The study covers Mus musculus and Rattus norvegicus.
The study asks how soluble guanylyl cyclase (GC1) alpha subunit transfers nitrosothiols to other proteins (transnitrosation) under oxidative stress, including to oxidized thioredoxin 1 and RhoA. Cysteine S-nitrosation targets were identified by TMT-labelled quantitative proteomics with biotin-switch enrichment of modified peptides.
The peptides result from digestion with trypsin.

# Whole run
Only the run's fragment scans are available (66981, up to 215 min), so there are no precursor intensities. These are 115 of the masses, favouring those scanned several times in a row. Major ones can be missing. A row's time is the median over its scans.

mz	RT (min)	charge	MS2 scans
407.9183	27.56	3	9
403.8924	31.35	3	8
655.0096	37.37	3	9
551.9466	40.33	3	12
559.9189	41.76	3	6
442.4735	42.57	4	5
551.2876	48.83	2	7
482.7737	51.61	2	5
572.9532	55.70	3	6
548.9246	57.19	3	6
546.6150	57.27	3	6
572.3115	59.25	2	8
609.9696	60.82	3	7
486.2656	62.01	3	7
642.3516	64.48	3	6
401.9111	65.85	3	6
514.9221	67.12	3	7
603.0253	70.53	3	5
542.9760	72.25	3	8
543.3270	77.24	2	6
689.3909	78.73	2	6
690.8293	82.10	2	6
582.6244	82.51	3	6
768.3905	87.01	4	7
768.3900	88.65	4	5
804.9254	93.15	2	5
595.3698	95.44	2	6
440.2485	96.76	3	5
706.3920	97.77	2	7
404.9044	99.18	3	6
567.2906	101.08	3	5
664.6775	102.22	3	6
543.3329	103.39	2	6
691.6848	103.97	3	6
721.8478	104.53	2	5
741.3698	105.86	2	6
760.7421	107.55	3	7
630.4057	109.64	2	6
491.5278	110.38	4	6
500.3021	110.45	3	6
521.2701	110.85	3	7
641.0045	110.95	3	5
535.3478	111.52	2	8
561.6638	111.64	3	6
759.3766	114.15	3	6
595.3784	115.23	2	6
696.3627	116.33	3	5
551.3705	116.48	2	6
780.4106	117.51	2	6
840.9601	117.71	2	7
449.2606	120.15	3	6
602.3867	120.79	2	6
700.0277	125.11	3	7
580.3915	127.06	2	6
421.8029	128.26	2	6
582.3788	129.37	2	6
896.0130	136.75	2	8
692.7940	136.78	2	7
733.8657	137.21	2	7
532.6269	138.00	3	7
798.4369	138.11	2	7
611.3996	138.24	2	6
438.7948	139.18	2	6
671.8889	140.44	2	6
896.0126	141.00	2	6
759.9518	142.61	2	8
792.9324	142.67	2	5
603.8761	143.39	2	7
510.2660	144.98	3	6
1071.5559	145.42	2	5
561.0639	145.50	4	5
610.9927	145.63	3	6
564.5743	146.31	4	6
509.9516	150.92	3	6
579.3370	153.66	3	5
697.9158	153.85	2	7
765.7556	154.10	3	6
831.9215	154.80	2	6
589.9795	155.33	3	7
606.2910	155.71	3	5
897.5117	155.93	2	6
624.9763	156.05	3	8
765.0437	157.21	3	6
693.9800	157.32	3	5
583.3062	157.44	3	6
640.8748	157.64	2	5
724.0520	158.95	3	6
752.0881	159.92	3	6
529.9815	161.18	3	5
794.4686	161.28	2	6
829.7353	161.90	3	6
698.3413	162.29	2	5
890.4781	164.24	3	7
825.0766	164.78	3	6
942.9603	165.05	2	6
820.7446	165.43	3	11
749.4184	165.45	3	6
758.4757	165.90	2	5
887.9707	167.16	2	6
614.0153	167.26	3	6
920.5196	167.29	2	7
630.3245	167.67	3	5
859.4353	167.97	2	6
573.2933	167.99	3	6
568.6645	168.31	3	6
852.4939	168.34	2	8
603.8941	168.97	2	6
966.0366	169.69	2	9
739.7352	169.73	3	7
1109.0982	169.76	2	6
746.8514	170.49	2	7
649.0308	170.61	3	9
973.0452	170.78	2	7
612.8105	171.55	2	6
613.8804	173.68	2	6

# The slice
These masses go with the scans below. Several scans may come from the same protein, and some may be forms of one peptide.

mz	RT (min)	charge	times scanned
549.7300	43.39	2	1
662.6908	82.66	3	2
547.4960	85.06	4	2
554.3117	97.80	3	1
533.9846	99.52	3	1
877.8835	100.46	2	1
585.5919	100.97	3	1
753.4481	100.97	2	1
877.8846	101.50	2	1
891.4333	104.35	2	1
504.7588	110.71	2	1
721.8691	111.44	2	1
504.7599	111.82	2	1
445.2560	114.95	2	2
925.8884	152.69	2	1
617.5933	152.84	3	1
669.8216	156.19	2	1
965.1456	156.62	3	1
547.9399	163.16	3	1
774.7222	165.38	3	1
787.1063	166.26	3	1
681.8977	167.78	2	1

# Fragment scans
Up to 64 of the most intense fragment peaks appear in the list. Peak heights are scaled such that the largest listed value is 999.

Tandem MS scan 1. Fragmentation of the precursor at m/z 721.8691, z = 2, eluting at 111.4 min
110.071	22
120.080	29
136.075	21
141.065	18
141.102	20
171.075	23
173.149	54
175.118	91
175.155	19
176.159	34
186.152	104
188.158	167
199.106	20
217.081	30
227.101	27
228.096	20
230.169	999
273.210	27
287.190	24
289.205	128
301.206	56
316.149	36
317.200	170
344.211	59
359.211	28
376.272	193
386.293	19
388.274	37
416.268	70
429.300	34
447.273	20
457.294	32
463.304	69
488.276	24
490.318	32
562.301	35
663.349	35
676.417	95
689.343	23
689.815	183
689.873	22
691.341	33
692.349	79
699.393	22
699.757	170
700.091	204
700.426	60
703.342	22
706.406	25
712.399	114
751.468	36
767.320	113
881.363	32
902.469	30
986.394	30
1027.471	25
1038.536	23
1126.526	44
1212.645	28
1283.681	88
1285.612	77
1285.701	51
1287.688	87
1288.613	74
Ion assignments: intact tag (230.169), a1 (289.205), b1 (317.200), y1 (376.272), a2 (388.274), b2 (416.268), y2 (463.304), y4 (676.417), b5 (767.320), b6 (881.363), y7 (1027.471), y8 (1126.526)
Potential peptides: {"(tmt)-SVSC(mmts)DNVSK(tmt)": "99%"}
Source protein: Integrator complex subunit 12 (Ints12, Q68FR3, Rattus norvegicus)

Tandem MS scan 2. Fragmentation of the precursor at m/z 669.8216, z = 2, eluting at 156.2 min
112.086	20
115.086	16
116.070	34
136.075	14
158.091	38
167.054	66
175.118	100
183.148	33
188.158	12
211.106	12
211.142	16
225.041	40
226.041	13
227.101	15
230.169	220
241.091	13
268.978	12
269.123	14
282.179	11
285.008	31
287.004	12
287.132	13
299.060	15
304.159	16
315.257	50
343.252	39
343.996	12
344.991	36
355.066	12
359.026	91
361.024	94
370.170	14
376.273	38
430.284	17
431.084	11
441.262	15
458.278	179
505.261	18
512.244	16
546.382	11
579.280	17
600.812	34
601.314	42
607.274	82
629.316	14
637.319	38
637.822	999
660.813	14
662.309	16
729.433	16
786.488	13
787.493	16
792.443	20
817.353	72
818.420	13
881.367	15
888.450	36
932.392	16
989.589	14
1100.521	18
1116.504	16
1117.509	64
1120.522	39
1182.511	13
Ion assignments: imm(R-NH3) (112.086), y1-NH3 (158.091), y1 (175.118), intact tag (230.169), y2-NH3 (287.132), y2 (304.159), a1 (315.257), b1 (343.252), a2 (430.284), b2 (458.278), a3 (579.280), b3 (607.274), precursor-CH4SO++ (637.822), precursor-H2O++ (660.813), y7 (881.367), b6 (888.450), y8-CH4SO (932.392), b8-CH4SO (1100.521)
Potential peptides: {"(tmt)-LDC(mmts)PLAM(ox)ER": "99%"}
Source protein: Vacuolar protein sorting-associated protein 28 homolog (Vps28, B5DEN9, Rattus norvegicus)

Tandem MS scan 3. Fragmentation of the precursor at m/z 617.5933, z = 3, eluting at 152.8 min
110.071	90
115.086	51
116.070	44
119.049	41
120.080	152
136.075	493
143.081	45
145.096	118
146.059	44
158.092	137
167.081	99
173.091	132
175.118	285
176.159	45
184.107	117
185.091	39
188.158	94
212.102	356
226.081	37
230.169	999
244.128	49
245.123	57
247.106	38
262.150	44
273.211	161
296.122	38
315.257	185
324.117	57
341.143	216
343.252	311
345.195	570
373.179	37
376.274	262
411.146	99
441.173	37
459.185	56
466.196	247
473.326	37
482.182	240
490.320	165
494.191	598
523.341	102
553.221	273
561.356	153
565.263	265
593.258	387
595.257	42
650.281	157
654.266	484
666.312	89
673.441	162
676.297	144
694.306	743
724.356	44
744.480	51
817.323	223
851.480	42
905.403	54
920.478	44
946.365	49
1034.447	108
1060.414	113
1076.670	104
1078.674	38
Ion assignments: internal AA-CO (115.086), imm(Y) (136.075), internal AA (143.081), internal TA-CO (145.096), y1-NH3 (158.092), internal TA (173.091), y1 (175.118), internal PN-CO (184.107), internal PN (212.102), intact tag (230.169), internal TAA (244.128), y2-NH3 (245.123), y2 (262.150), internal PNE (341.143), b1 (345.195), y3 (411.146), a2 (466.196), y4 (482.182), b2 (494.191), y5 (553.221), a3 (565.263), b3 (593.258), y6 (654.266), a4 (666.312), b4-H2O (676.297), b4 (694.306), y7 (817.323), b6 (905.403), y8 (946.365), b7 (1034.447), y9 (1060.414)
Potential peptides: {"(tmt)-DC(mmts)VTPNEYTAAC(mmts)SR": "99%"}
Source protein: Vacuolar protein sorting-associated protein 28 homolog (Vps28, B5DEN9, Rattus norvegicus)

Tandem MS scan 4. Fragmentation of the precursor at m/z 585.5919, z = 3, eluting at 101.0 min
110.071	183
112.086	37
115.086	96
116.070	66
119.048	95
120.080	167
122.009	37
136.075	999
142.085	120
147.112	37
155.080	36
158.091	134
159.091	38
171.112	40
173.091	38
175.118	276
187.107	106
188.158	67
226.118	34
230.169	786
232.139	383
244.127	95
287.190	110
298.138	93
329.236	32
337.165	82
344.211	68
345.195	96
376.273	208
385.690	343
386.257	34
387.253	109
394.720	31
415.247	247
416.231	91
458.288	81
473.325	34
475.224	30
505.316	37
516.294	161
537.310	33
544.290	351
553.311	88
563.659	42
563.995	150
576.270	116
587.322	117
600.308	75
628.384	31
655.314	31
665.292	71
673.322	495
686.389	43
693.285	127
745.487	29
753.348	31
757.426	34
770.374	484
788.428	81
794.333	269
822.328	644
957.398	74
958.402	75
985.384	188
Ion assignments: imm(R-NH3) (112.086), imm(Y) (136.075), y1-NH3 (158.091), y1 (175.118), intact tag (230.169), y2 (232.139), b1 (287.190), y6++ (337.165), y7++ (385.690), a2 (387.253), b2 (415.247), y4 (475.224), a3 (516.294), b3 (544.290), y5 (576.270), y6-H2O (655.314), a4 (665.292), y6 (673.322), b4 (693.285), y7-NH3 (753.348), y7 (770.374), a5 (794.333), b5 (822.328), a6 (957.398), a6 isotope (958.402), b6 (985.384)
Potential peptides: {"(tmt)-GQEC(mmts)EYPPTQDGR": "99%"}
Source protein: Methionine aminopeptidase 2 (Metap2, P38062, Rattus norvegicus)

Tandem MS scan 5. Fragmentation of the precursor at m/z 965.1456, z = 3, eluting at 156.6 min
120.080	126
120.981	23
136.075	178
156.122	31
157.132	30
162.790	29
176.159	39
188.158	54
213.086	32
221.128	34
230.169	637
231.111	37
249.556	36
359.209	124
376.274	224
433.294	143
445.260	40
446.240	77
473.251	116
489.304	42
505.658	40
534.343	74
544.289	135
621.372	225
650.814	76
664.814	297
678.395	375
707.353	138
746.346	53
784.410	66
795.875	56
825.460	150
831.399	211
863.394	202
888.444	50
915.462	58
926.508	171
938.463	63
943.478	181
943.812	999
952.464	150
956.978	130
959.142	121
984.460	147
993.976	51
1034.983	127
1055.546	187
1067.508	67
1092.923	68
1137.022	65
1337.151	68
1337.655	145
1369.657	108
Ion assignments: imm(F) (120.080), imm(Y) (136.075), intact tag (230.169), y1 (376.274), y2 (433.294), a3 (445.260), b3 (473.251), y3 (534.343), b4 (544.289), y4 (621.372), y5 (678.395), b12++ (746.346), b6-NH3 (784.410), y6 (825.460), b14++ (863.394), y7 (926.508), precursor-CH4SO+++ (943.812), precursor-H2O+++ (959.142), b16++ (984.460), b17++ (1034.983), y8 (1055.546), b19++ (1137.022)
Potential peptides: {"(tmt)-GGEATRM(ox)EEGEVYAIETFGSTGK(tmt)": "99%"}
Source protein: Methionine aminopeptidase 2 (Metap2, P38062, Rattus norvegicus)

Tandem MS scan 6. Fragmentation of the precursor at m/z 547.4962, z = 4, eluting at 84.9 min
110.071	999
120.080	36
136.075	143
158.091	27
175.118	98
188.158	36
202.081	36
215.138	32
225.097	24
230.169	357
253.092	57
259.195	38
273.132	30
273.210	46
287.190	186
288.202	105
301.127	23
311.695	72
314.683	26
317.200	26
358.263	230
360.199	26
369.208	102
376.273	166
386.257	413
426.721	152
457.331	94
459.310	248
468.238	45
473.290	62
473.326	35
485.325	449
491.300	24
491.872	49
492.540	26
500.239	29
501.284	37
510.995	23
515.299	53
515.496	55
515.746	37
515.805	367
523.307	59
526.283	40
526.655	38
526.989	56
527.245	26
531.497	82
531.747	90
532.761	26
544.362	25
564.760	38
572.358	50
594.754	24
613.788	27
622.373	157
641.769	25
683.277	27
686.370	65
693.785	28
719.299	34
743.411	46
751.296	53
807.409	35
Ion assignments: imm(H) (110.071), imm(Y) (136.075), internal SH (225.097), intact tag (230.169), internal HD (253.092), a1 (259.195), internal HY-CO (273.132), b1 (287.190), internal HY (301.127), b4++ (311.695), a2 (358.263), b5-H2O++ (360.199), b5++ (369.208), y1 (376.273), b2 (386.257), b6++ (426.721), a3 (457.331), y2-CH4SO (459.310), b3 (485.325), b7++ (500.239), y2 (523.307), precursor-CH4SO++++ (531.497), precursor-CH4SO++++ isotope (531.747), b8++ (564.760), y7++ (594.754), y3-CH4SO (622.373), y3 (686.370), b11++ (751.296)
Potential peptides: {"(tmt)-GVVHDDM(ox)EC(mmts)SHYM(ox)K(tmt)": "99%"}
Source protein: Methionine aminopeptidase 2 (Metap2, P38062, Rattus norvegicus)

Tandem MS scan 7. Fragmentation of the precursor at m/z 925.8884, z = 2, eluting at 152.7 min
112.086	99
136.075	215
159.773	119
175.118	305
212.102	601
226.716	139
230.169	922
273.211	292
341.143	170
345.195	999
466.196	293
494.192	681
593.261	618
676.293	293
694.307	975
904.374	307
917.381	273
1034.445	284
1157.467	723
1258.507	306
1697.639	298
The same neutral mass as scan 3, in a different charge state and at about the same time. Recurring here: scan 3's b1, b2, b3, b4, b7 and y1.
Ion assignments: imm(R-NH3) (112.086), imm(Y) (136.075), y1 (175.118), internal PN (212.102), intact tag (230.169), internal PNE (341.143), b1 (345.195), a2 (466.196), b2 (494.192), b3 (593.261), b4-H2O (676.293), b4 (694.307), precursor-NH3++ (917.381), b7 (1034.445), y10 (1157.467), y11 (1258.507)
Potential peptides: {"(tmt)-DC(mmts)VTPNEYTAAC(mmts)SR": "90%"}
Source protein: Vacuolar protein sorting-associated protein 28 homolog (Vps28, B5DEN9, Rattus norvegicus)

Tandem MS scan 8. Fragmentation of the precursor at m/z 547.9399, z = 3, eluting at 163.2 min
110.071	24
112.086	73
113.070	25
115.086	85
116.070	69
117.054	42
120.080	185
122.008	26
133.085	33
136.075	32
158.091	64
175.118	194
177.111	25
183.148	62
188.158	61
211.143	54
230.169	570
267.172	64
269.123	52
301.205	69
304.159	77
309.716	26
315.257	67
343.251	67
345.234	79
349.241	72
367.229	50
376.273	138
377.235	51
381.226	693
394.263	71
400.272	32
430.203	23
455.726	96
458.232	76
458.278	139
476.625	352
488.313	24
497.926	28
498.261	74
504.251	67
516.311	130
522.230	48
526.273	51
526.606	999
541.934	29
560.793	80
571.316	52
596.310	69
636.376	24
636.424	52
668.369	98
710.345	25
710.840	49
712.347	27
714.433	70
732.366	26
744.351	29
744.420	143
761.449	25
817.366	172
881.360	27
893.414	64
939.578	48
Against scan 2, this peptide measures about 303.17 Da heavier. Shared peaks include that scan's y1, y2 and y7. Shifted by that mass: scan 2's b2 to 761.449 (b4 here).
Ion assignments: imm(R-NH3) (112.086), imm(F) (120.080), y1-NH3 (158.091), y1 (175.118), intact tag (230.169), b2++ (267.172), y2 (304.159), a1 (349.241), b1 (377.235), b4++ (381.226), b5++ (455.726), y4-CH4SO (458.232), b6++ (504.251), b2-NH3 (516.311), y4 (522.230), precursor-CH4SO+++ (526.606), precursor-H2O+++ (541.934), b7++ (560.793), y5-CH4SO (571.316), b8++ (596.310), y6-CH4SO (668.369), y6 (732.366), b4-NH3 (744.420), b4 (761.449), y7-CH4SO (817.366), y7 (881.360), b5-NH3 (893.414)
Potential peptides: {"(tmt)-FRLDC(mmts)PLAM(ox)ER": "99%"}
Source protein: Vacuolar protein sorting-associated protein 28 homolog (Vps28, B5DEN9, Rattus norvegicus)

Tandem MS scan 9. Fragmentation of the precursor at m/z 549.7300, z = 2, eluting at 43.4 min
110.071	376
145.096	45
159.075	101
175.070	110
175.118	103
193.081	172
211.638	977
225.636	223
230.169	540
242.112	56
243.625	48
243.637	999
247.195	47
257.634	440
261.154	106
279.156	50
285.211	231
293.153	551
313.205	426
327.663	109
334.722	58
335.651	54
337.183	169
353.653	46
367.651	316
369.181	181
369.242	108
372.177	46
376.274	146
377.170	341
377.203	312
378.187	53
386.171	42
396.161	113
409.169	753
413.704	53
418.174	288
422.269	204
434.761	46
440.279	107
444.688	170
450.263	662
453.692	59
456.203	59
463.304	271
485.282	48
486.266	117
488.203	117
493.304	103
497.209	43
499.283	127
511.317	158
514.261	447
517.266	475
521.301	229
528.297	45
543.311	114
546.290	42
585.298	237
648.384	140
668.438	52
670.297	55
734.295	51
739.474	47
Ion assignments: imm(H) (110.071), y2-H2O (175.070), y2 (193.081), intact tag (230.169), b4++ (367.651), b1 (377.203), b5-H2O++ (409.169), b5++ (418.174), b6-H2O++ (444.688), b2-CH4SO (450.263), b6++ (453.692), a2 (486.266), b7-H2O++ (488.203), b7++ (497.209), b2 (514.261), b3-CH4SO (521.301), b3 (585.298), b4-CH4SO (670.297), b4 (734.295)
Potential peptides: {"(tmt)-M(ox)HAC(mmts)TASS": "99%"}
Source protein: Serine/threonine-protein kinase Nek7 (Nek7, D3ZBE5, Rattus norvegicus)

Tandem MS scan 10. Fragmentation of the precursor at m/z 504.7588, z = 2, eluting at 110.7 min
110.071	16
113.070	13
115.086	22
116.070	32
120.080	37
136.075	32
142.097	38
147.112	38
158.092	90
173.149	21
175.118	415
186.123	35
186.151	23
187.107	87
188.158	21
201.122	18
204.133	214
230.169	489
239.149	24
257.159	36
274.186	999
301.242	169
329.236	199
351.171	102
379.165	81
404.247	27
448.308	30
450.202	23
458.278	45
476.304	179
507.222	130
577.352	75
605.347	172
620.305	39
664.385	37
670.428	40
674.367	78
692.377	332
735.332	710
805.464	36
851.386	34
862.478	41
Ion assignments: y1-NH3 (158.092), y1 (175.118), intact tag (230.169), y2-NH3 (257.159), y2 (274.186), a1 (351.171), b1 (379.165), b2 (450.202), b3 (507.222), b4 (620.305), b5 (735.332)
Potential peptides: {"(tmt)-C(mmts)AGIDVR": "99%"}
Source protein: Methionine aminopeptidase 2 (Metap2, P38062, Rattus norvegicus)

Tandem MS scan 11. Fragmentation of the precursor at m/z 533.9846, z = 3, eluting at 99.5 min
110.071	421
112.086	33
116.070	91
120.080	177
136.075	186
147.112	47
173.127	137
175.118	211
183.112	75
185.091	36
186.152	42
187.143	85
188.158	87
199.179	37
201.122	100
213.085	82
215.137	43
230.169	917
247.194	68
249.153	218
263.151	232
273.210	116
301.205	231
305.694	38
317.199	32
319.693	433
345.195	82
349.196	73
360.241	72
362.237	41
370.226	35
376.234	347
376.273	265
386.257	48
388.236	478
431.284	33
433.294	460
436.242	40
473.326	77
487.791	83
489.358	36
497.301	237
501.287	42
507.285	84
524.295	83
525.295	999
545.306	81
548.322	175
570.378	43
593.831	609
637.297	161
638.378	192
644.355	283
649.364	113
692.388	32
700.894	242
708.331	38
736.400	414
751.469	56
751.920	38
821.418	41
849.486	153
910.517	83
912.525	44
Ion assignments: imm(H) (110.071), internal IS-CO (173.127), internal IS-H2O (183.112), internal IS (201.122), intact tag (230.169), b3++ (263.151), a1 (273.210), b1 (301.205), b4++ (319.693), a2 (360.241), b2-H2O (370.226), b5++ (376.234), y1 (376.273), b2 (388.236), y2 (433.294), a3 (497.301), b3-H2O (507.285), b3 (525.295), y3 (548.322), b4 (638.378), y4 (649.364), y5 (736.400), y6 (849.486)
Potential peptides: {"(tmt)-ASHILISTDGK(tmt)": "99%"}
Source protein: STE20-related kinase adapter protein alpha (Strada, Q7TNZ6, Rattus norvegicus)

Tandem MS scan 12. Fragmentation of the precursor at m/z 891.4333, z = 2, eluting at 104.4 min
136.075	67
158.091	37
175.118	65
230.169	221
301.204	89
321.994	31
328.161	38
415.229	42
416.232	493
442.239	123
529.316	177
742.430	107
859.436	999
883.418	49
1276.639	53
Ion assignments: imm(Y) (136.075), y1-NH3 (158.091), y1 (175.118), intact tag (230.169), b1 (301.204), b2 (416.232), y4-CH4SO (442.239), b3 (529.316), b5 (742.430), precursor-CH4SO++ (859.436), b9 (1276.639)
Potential peptides: {"(tmt)-ADIVNYNQEPM(ox)SR": "99%"}
Source protein: Ras-related protein Rab-28 (Rab28, P51158, Rattus norvegicus)

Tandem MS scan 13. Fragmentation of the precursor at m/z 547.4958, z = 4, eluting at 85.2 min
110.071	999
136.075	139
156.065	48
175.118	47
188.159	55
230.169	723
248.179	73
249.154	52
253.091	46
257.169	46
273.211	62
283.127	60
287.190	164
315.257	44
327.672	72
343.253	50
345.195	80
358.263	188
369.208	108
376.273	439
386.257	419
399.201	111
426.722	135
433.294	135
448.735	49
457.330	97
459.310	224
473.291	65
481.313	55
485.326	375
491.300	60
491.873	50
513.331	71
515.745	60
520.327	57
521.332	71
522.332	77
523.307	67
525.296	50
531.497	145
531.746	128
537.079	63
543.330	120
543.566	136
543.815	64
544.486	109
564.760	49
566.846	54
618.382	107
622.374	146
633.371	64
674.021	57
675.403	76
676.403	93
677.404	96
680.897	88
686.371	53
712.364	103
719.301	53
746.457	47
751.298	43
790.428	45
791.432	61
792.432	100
The same precursor as scan 6 and at about the same time. Recurring here: that scan's b3, b5++, b6++, b8++, b11++, y1, y2 and y3.
Ion assignments: imm(H) (110.071), imm(Y) (136.075), intact tag (230.169), internal HD (253.091), b1 (287.190), a2 (358.263), b5++ (369.208), y1 (376.273), b2 (386.257), b6++ (426.722), a3 (457.330), y2-CH4SO (459.310), b3 (485.326), y2 (523.307), precursor-CH4SO++++ (531.497), precursor-CH4SO++++ isotope (531.746), b8++ (564.760), y3-CH4SO (622.374), y3 (686.371), b11++ (751.298)
Potential peptides: {"(tmt)-GVVHDDM(ox)EC(mmts)SHYM(ox)K(tmt)": "99%"}
Source protein: Methionine aminopeptidase 2 (Metap2, P38062, Rattus norvegicus)

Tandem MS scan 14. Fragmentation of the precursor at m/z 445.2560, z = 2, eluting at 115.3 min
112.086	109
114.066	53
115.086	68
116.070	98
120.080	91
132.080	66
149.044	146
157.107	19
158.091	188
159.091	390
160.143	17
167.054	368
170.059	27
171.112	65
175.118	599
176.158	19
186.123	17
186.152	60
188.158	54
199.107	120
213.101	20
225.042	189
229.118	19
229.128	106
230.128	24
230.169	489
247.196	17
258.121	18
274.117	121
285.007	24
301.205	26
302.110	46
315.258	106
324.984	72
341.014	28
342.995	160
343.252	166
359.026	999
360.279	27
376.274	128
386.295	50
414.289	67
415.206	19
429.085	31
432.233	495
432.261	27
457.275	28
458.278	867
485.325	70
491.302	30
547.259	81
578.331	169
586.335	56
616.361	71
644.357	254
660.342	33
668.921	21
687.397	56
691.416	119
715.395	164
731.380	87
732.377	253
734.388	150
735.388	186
Ion assignments: nothing assigned
Potential peptides: no peptide assigned

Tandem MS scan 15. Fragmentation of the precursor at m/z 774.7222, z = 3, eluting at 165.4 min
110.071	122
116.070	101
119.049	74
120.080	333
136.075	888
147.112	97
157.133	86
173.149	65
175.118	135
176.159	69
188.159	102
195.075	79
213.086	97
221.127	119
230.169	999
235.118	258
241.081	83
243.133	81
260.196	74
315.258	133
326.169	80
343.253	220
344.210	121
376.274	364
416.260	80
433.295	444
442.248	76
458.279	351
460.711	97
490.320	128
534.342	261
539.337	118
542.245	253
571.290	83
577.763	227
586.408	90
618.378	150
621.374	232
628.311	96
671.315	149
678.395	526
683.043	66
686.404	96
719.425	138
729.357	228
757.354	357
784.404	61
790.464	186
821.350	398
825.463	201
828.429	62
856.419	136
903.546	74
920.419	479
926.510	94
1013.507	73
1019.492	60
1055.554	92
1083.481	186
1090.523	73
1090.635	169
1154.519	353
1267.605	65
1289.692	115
Compared with scan 5, this peptide measures about 571.27 Da lighter. Recurring here: scan 5's y1, y2, y3, y4, y5, y6, y7 and y8.
Ion assignments: imm(F) (120.080), imm(Y) (136.075), intact tag (230.169), internal IE (243.133), y1 (376.274), y2 (433.295), b2-CH4SO (442.248), y3 (534.342), b3-CH4SO (571.290), y4 (621.374), b4-CH4SO (628.311), y5 (678.395), b5-CH4SO (757.354), b5 (821.350), y6 (825.463), b6-CH4SO (856.419), b6 (920.419), y7 (926.510), y8 (1055.554), b7 (1083.481), b8-CH4SO (1090.523), b8 (1154.519), b9 (1267.605)
Potential peptides: {"(tmt)-M(ox)EEGEVYAIETFGSTGK(tmt)": "99%"}
Source protein: Methionine aminopeptidase 2 (Metap2, P38062, Rattus norvegicus)

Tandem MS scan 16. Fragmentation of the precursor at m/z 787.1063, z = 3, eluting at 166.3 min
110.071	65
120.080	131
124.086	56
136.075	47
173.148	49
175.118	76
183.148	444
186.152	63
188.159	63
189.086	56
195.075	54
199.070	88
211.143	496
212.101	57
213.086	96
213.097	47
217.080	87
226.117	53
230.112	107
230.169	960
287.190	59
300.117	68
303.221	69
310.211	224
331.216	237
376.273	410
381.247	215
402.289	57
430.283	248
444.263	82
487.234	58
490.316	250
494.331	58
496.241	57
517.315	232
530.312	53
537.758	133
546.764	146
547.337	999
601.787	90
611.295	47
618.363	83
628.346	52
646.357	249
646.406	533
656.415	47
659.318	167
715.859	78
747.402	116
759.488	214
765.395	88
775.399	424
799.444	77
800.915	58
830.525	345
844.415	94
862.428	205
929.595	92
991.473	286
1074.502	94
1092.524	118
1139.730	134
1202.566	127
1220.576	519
Ion assignments: internal PL-CO (183.148), internal SE-CO (189.086), internal SE-H2O (199.070), internal PL (211.143), internal TQ-H2O (212.101), internal SE (217.080), internal QP (226.117), internal TQ (230.112), intact tag (230.169), a1 (303.221), internal PLV (310.211), b1 (331.216), y1 (376.273), internal PLVA (381.247), a2 (402.289), b2 (430.283), y2 (490.316), internal PLVAL (494.331), b3 (517.315), y3-NH3 (530.312), y3 (547.337), a4 (618.363), b4-H2O (628.346), b4 (646.357), y4 (646.406), a5 (747.402), y5 (759.488), b5 (775.399), y6 (830.525), b6-H2O (844.415), b6 (862.428), y7 (929.595), b7 (991.473), b8-H2O (1074.502), b8 (1092.524), y9 (1139.730), b9-H2O (1202.566), b9 (1220.576)
Potential peptides: {"(tmt)-TVSEESETQPLVALVGNK(tmt)": "99%"}
Source protein: Ras-related protein Rab-28 (Rab28, P51158, Rattus norvegicus)

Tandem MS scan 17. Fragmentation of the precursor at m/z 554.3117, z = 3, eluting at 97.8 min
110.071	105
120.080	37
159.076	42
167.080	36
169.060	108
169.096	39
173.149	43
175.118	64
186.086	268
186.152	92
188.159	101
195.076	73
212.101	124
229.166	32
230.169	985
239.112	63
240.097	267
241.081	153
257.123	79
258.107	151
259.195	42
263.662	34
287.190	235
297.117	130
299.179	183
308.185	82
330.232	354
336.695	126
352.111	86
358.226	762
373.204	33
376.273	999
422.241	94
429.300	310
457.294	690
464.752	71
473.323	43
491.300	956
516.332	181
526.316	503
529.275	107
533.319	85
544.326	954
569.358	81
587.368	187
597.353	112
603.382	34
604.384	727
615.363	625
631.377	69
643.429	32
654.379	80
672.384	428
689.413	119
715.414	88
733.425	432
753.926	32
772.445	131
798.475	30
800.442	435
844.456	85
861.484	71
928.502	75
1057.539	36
Ion assignments: internal SA (159.076), internal GQ (186.086), intact tag (230.169), internal QE-H2O (240.097), internal QQ (257.123), internal QE (258.107), a1 (259.195), b1 (287.190), a2 (330.232), b2 (358.226), y1 (376.273), y5-H2O++ (422.241), a3 (429.300), b3 (457.294), y2 (491.300), a4 (516.332), b4-H2O (526.316), b4 (544.326), a5 (587.368), b5-H2O (597.353), y3 (604.384), b5 (615.363), b6-H2O (654.379), b6 (672.384), y4-H2O (715.414), y4 (733.425), a7 (772.445), b7 (800.442), y5-NH3 (844.456), y5 (861.484), b8 (928.502), b9 (1057.539)
Potential peptides: {"(tmt)-GAVSAGQQELDK(tmt)": "99%"}
Source protein: Methionine aminopeptidase 2 (Metap2, P38062, Rattus norvegicus)

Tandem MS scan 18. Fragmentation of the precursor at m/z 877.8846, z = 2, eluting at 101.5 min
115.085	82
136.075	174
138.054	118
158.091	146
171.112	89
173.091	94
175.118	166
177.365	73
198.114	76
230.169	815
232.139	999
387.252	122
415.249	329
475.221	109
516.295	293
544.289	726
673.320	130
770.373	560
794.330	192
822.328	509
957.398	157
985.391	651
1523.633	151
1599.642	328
The same neutral mass as scan 4, at another charge. Recurring here: scan 4's b3, b5, b6, y1, y2, y4, y6 and y7.
Ion assignments: imm(Y) (136.075), y1-NH3 (158.091), y1 (175.118), intact tag (230.169), y2 (232.139), a2 (387.252), b2 (415.249), y4 (475.221), a3 (516.295), b3 (544.289), y6 (673.320), y7 (770.373), a5 (794.330), b5 (822.328), a6 (957.398), b6 (985.391), b11 (1523.633)
Potential peptides: {"(tmt)-GQEC(mmts)EYPPTQDGR": "99%"}
Source protein: Methionine aminopeptidase 2 (Metap2, P38062, Rattus norvegicus)

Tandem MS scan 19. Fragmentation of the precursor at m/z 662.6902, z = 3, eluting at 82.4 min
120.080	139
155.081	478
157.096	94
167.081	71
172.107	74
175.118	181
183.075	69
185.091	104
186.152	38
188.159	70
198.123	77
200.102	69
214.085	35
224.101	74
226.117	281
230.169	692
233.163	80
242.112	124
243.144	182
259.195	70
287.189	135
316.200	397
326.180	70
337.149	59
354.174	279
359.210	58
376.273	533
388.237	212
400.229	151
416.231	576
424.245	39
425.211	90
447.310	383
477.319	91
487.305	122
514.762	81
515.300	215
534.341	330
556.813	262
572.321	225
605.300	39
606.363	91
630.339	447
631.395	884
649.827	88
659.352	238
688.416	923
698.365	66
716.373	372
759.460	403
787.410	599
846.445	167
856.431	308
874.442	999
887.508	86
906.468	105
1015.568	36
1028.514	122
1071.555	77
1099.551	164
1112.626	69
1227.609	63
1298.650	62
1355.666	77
Ion assignments: internal PG (155.081), internal VG (157.096), internal SP-H2O (167.081), internal AQ-CO (172.107), internal SP (185.091), internal AQ (200.102), internal SPG-H2O (224.101), internal PGA (226.117), intact tag (230.169), internal SPG (242.112), a1 (259.195), b1 (287.189), y4++ (316.200), internal PGAQ (354.174), y1 (376.273), a2 (388.237), b2 (416.231), internal PGAQA (425.211), y2 (447.310), a3 (487.305), b3 (515.300), y3 (534.341), y10++ (556.813), b4 (572.321), y4 (631.395), b5 (659.352), y5 (688.416), b6-H2O (698.365), b6 (716.373), b7 (787.410), a8 (846.445), b8-H2O (856.431), b8 (874.442), y7 (887.508), y9 (1015.568), b10 (1028.514), a11 (1071.555), b11 (1099.551), y10 (1112.626), b12 (1227.609), b13 (1298.650), b14 (1355.666)
Potential peptides: {"(tmt)-GEVGSGASPGAQAGPSAK(tmt)": "99%"}
Source protein: Ubiquitin carboxyl-terminal hydrolase 19 (Usp19, Q6J1Y9, Rattus norvegicus)

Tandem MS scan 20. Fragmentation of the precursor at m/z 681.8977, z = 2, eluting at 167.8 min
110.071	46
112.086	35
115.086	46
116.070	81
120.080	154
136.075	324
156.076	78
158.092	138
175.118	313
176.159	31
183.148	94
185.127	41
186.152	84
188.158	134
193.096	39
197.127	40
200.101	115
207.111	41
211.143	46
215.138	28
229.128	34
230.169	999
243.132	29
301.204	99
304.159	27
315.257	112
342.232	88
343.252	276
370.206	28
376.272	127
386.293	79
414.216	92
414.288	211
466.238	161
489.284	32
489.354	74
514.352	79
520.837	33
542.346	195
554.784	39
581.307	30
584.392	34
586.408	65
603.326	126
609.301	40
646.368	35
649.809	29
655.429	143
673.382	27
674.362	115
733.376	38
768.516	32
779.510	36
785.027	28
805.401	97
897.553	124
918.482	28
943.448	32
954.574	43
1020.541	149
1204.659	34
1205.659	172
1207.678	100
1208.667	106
Ion assignments: imm(R-NH3) (112.086), imm(Y) (136.075), y1-NH3 (158.092), y1 (175.118), y2-NH3 (229.128), intact tag (230.169), a1 (315.257), b1 (343.252), a2 (386.293), b2 (414.288), y4 (466.238), a3 (514.352), b3 (542.346), b4 (655.429), precursor-NH3++ (673.382), b5 (768.516), b6 (897.553), b7 (954.574), y9 (1020.541)
Potential peptides: {"(tmt)-LAQLLEGYAR": "99%"}
Source protein: Ubiquitin carboxyl-terminal hydrolase 19 (Usp19, Q6J1Y9, Rattus norvegicus)

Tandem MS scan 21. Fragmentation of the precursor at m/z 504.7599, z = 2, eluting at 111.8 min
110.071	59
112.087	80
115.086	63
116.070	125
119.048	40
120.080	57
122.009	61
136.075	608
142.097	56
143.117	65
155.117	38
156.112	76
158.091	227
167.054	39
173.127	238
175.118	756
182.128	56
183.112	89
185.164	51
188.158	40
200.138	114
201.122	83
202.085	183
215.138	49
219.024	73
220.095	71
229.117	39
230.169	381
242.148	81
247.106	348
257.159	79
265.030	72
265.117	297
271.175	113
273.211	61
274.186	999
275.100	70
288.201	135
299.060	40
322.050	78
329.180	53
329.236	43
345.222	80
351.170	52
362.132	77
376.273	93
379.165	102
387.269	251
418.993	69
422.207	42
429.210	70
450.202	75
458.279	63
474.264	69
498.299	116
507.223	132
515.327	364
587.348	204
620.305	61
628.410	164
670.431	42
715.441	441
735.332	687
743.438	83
Same precursor as scan 10. Recurring here: scan 10's b1, b2, b3, b4, b5, y1 and y2.
Ion assignments: imm(R-NH3) (112.087), y1-NH3 (158.091), y1 (175.118), intact tag (230.169), internal AGI (242.148), y2-NH3 (257.159), y2 (274.186), a1 (351.170), b1 (379.165), a2 (422.207), b2 (450.202), b3 (507.223), b4 (620.305), b5 (735.332)
Potential peptides: {"(tmt)-C(mmts)AGIDVR": "95%"}
Source protein: Methionine aminopeptidase 2 (Metap2, P38062, Rattus norvegicus)

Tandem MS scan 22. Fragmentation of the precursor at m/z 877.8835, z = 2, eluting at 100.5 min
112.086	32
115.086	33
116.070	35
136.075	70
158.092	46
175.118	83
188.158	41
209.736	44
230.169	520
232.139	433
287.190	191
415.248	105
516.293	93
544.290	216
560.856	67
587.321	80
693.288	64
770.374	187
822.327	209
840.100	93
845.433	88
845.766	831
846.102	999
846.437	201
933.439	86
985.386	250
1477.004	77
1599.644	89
Same neutral mass as scan 4, at another charge. Shared peaks include that scan's b2, b3, b4, b5, b6, y1, y2 and y7.
Ion assignments: imm(R-NH3) (112.086), imm(Y) (136.075), y1-NH3 (158.092), y1 (175.118), intact tag (230.169), y2 (232.139), b1 (287.190), b2 (415.248), a3 (516.293), b3 (544.290), b4 (693.288), y7 (770.374), b5 (822.327), y8 (933.439), b6 (985.386)
Potential peptides: {"(tmt)-GQEC(mmts)EYPPTQDGR": "99%"}
Source protein: Methionine aminopeptidase 2 (Metap2, P38062, Rattus norvegicus)

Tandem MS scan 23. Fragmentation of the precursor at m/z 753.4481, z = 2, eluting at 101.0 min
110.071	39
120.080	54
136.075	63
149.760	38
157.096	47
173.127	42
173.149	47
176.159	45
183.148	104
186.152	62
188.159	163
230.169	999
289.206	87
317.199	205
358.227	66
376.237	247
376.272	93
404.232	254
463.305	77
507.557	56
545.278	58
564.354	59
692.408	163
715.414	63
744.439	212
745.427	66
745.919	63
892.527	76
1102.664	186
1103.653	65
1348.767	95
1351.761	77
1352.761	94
Ion assignments: intact tag (230.169), a1 (289.206), b1 (317.199), a2 (376.237), y1 (376.272), b2 (404.232), y2 (463.305), y3 (564.354), y4 (692.408), b5 (715.414), precursor-H2O++ (744.439), y6 (892.527), y8 (1102.664)
Potential peptides: {"(tmt)-SSPITVQTSK(tmt)": "99%"}
Source protein: Integrator complex subunit 12 (Ints12, Q68FR3, Rattus norvegicus)

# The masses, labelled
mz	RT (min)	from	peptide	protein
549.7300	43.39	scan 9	(tmt)-M(ox)HAC(mmts)TASS	Nek7
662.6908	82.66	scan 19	(tmt)-GEVGSGASPGAQAGPSAK(tmt)	Usp19
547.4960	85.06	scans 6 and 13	(tmt)-GVVHDDM(ox)EC(mmts)SHYM(ox)K(tmt)	Metap2
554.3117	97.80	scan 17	(tmt)-GAVSAGQQELDK(tmt)	Metap2
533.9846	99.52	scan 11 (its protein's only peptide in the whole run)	(tmt)-ASHILISTDGK(tmt)	Strada (rests on one peptide)
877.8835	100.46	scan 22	(tmt)-GQEC(mmts)EYPPTQDGR	Metap2
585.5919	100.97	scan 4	(tmt)-GQEC(mmts)EYPPTQDGR	Metap2
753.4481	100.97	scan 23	(tmt)-SSPITVQTSK(tmt)	Ints12
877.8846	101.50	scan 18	(tmt)-GQEC(mmts)EYPPTQDGR	Metap2
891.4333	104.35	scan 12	(tmt)-ADIVNYNQEPM(ox)SR	Rab28
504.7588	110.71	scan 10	(tmt)-C(mmts)AGIDVR	Metap2
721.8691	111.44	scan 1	(tmt)-SVSC(mmts)DNVSK(tmt)	Ints12
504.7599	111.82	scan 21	(tmt)-C(mmts)AGIDVR	Metap2
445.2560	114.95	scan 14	unknown	-
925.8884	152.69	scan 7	(tmt)-DC(mmts)VTPNEYTAAC(mmts)SR	Vps28
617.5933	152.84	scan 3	(tmt)-DC(mmts)VTPNEYTAAC(mmts)SR	Vps28
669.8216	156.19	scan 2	(tmt)-LDC(mmts)PLAM(ox)ER	Vps28
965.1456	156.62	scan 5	(tmt)-GGEATRM(ox)EEGEVYAIETFGSTGK(tmt)	Metap2
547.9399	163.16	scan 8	(tmt)-FRLDC(mmts)PLAM(ox)ER	Vps28
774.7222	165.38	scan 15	(tmt)-M(ox)EEGEVYAIETFGSTGK(tmt)	Metap2
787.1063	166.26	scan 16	(tmt)-TVSEESETQPLVALVGNK(tmt)	Rab28
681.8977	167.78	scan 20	(tmt)-LAQLLEGYAR	Usp19

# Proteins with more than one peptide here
- Scans 1 and 23: 2 peptides of Integrator complex subunit 12 (Ints12, Q68FR3, Rattus norvegicus). These scans cover residues 126-135 and 375-383 of its 461 residues.
- Scans 2, 3, 7 and 8: 3 peptides of Vacuolar protein sorting-associated protein 28 homolog (Vps28, B5DEN9, Rattus norvegicus). These scans cover residues 66-79 and 106-116 of its 228 residues.
- Scans 4, 5, 6, 10, 13, 15, 17, 18, 21 and 22: 6 peptides of Methionine aminopeptidase 2 (Metap2, P38062, Rattus norvegicus). These scans cover residues 47-58, 132-144, 290-296 and 349-385 of its 478 residues.
- Scans 12 and 16: 2 peptides of Ras-related protein Rab-28 (Rab28, P51158, Rattus norvegicus). These scans cover residues 113-130 and 196-208 of its 221 residues.
- Scans 19 and 20: 2 peptides of Ubiquitin carboxyl-terminal hydrolase 19 (Usp19, Q6J1Y9, Rattus norvegicus). These scans cover residues 190-207 and 895-904 of its 1357 residues.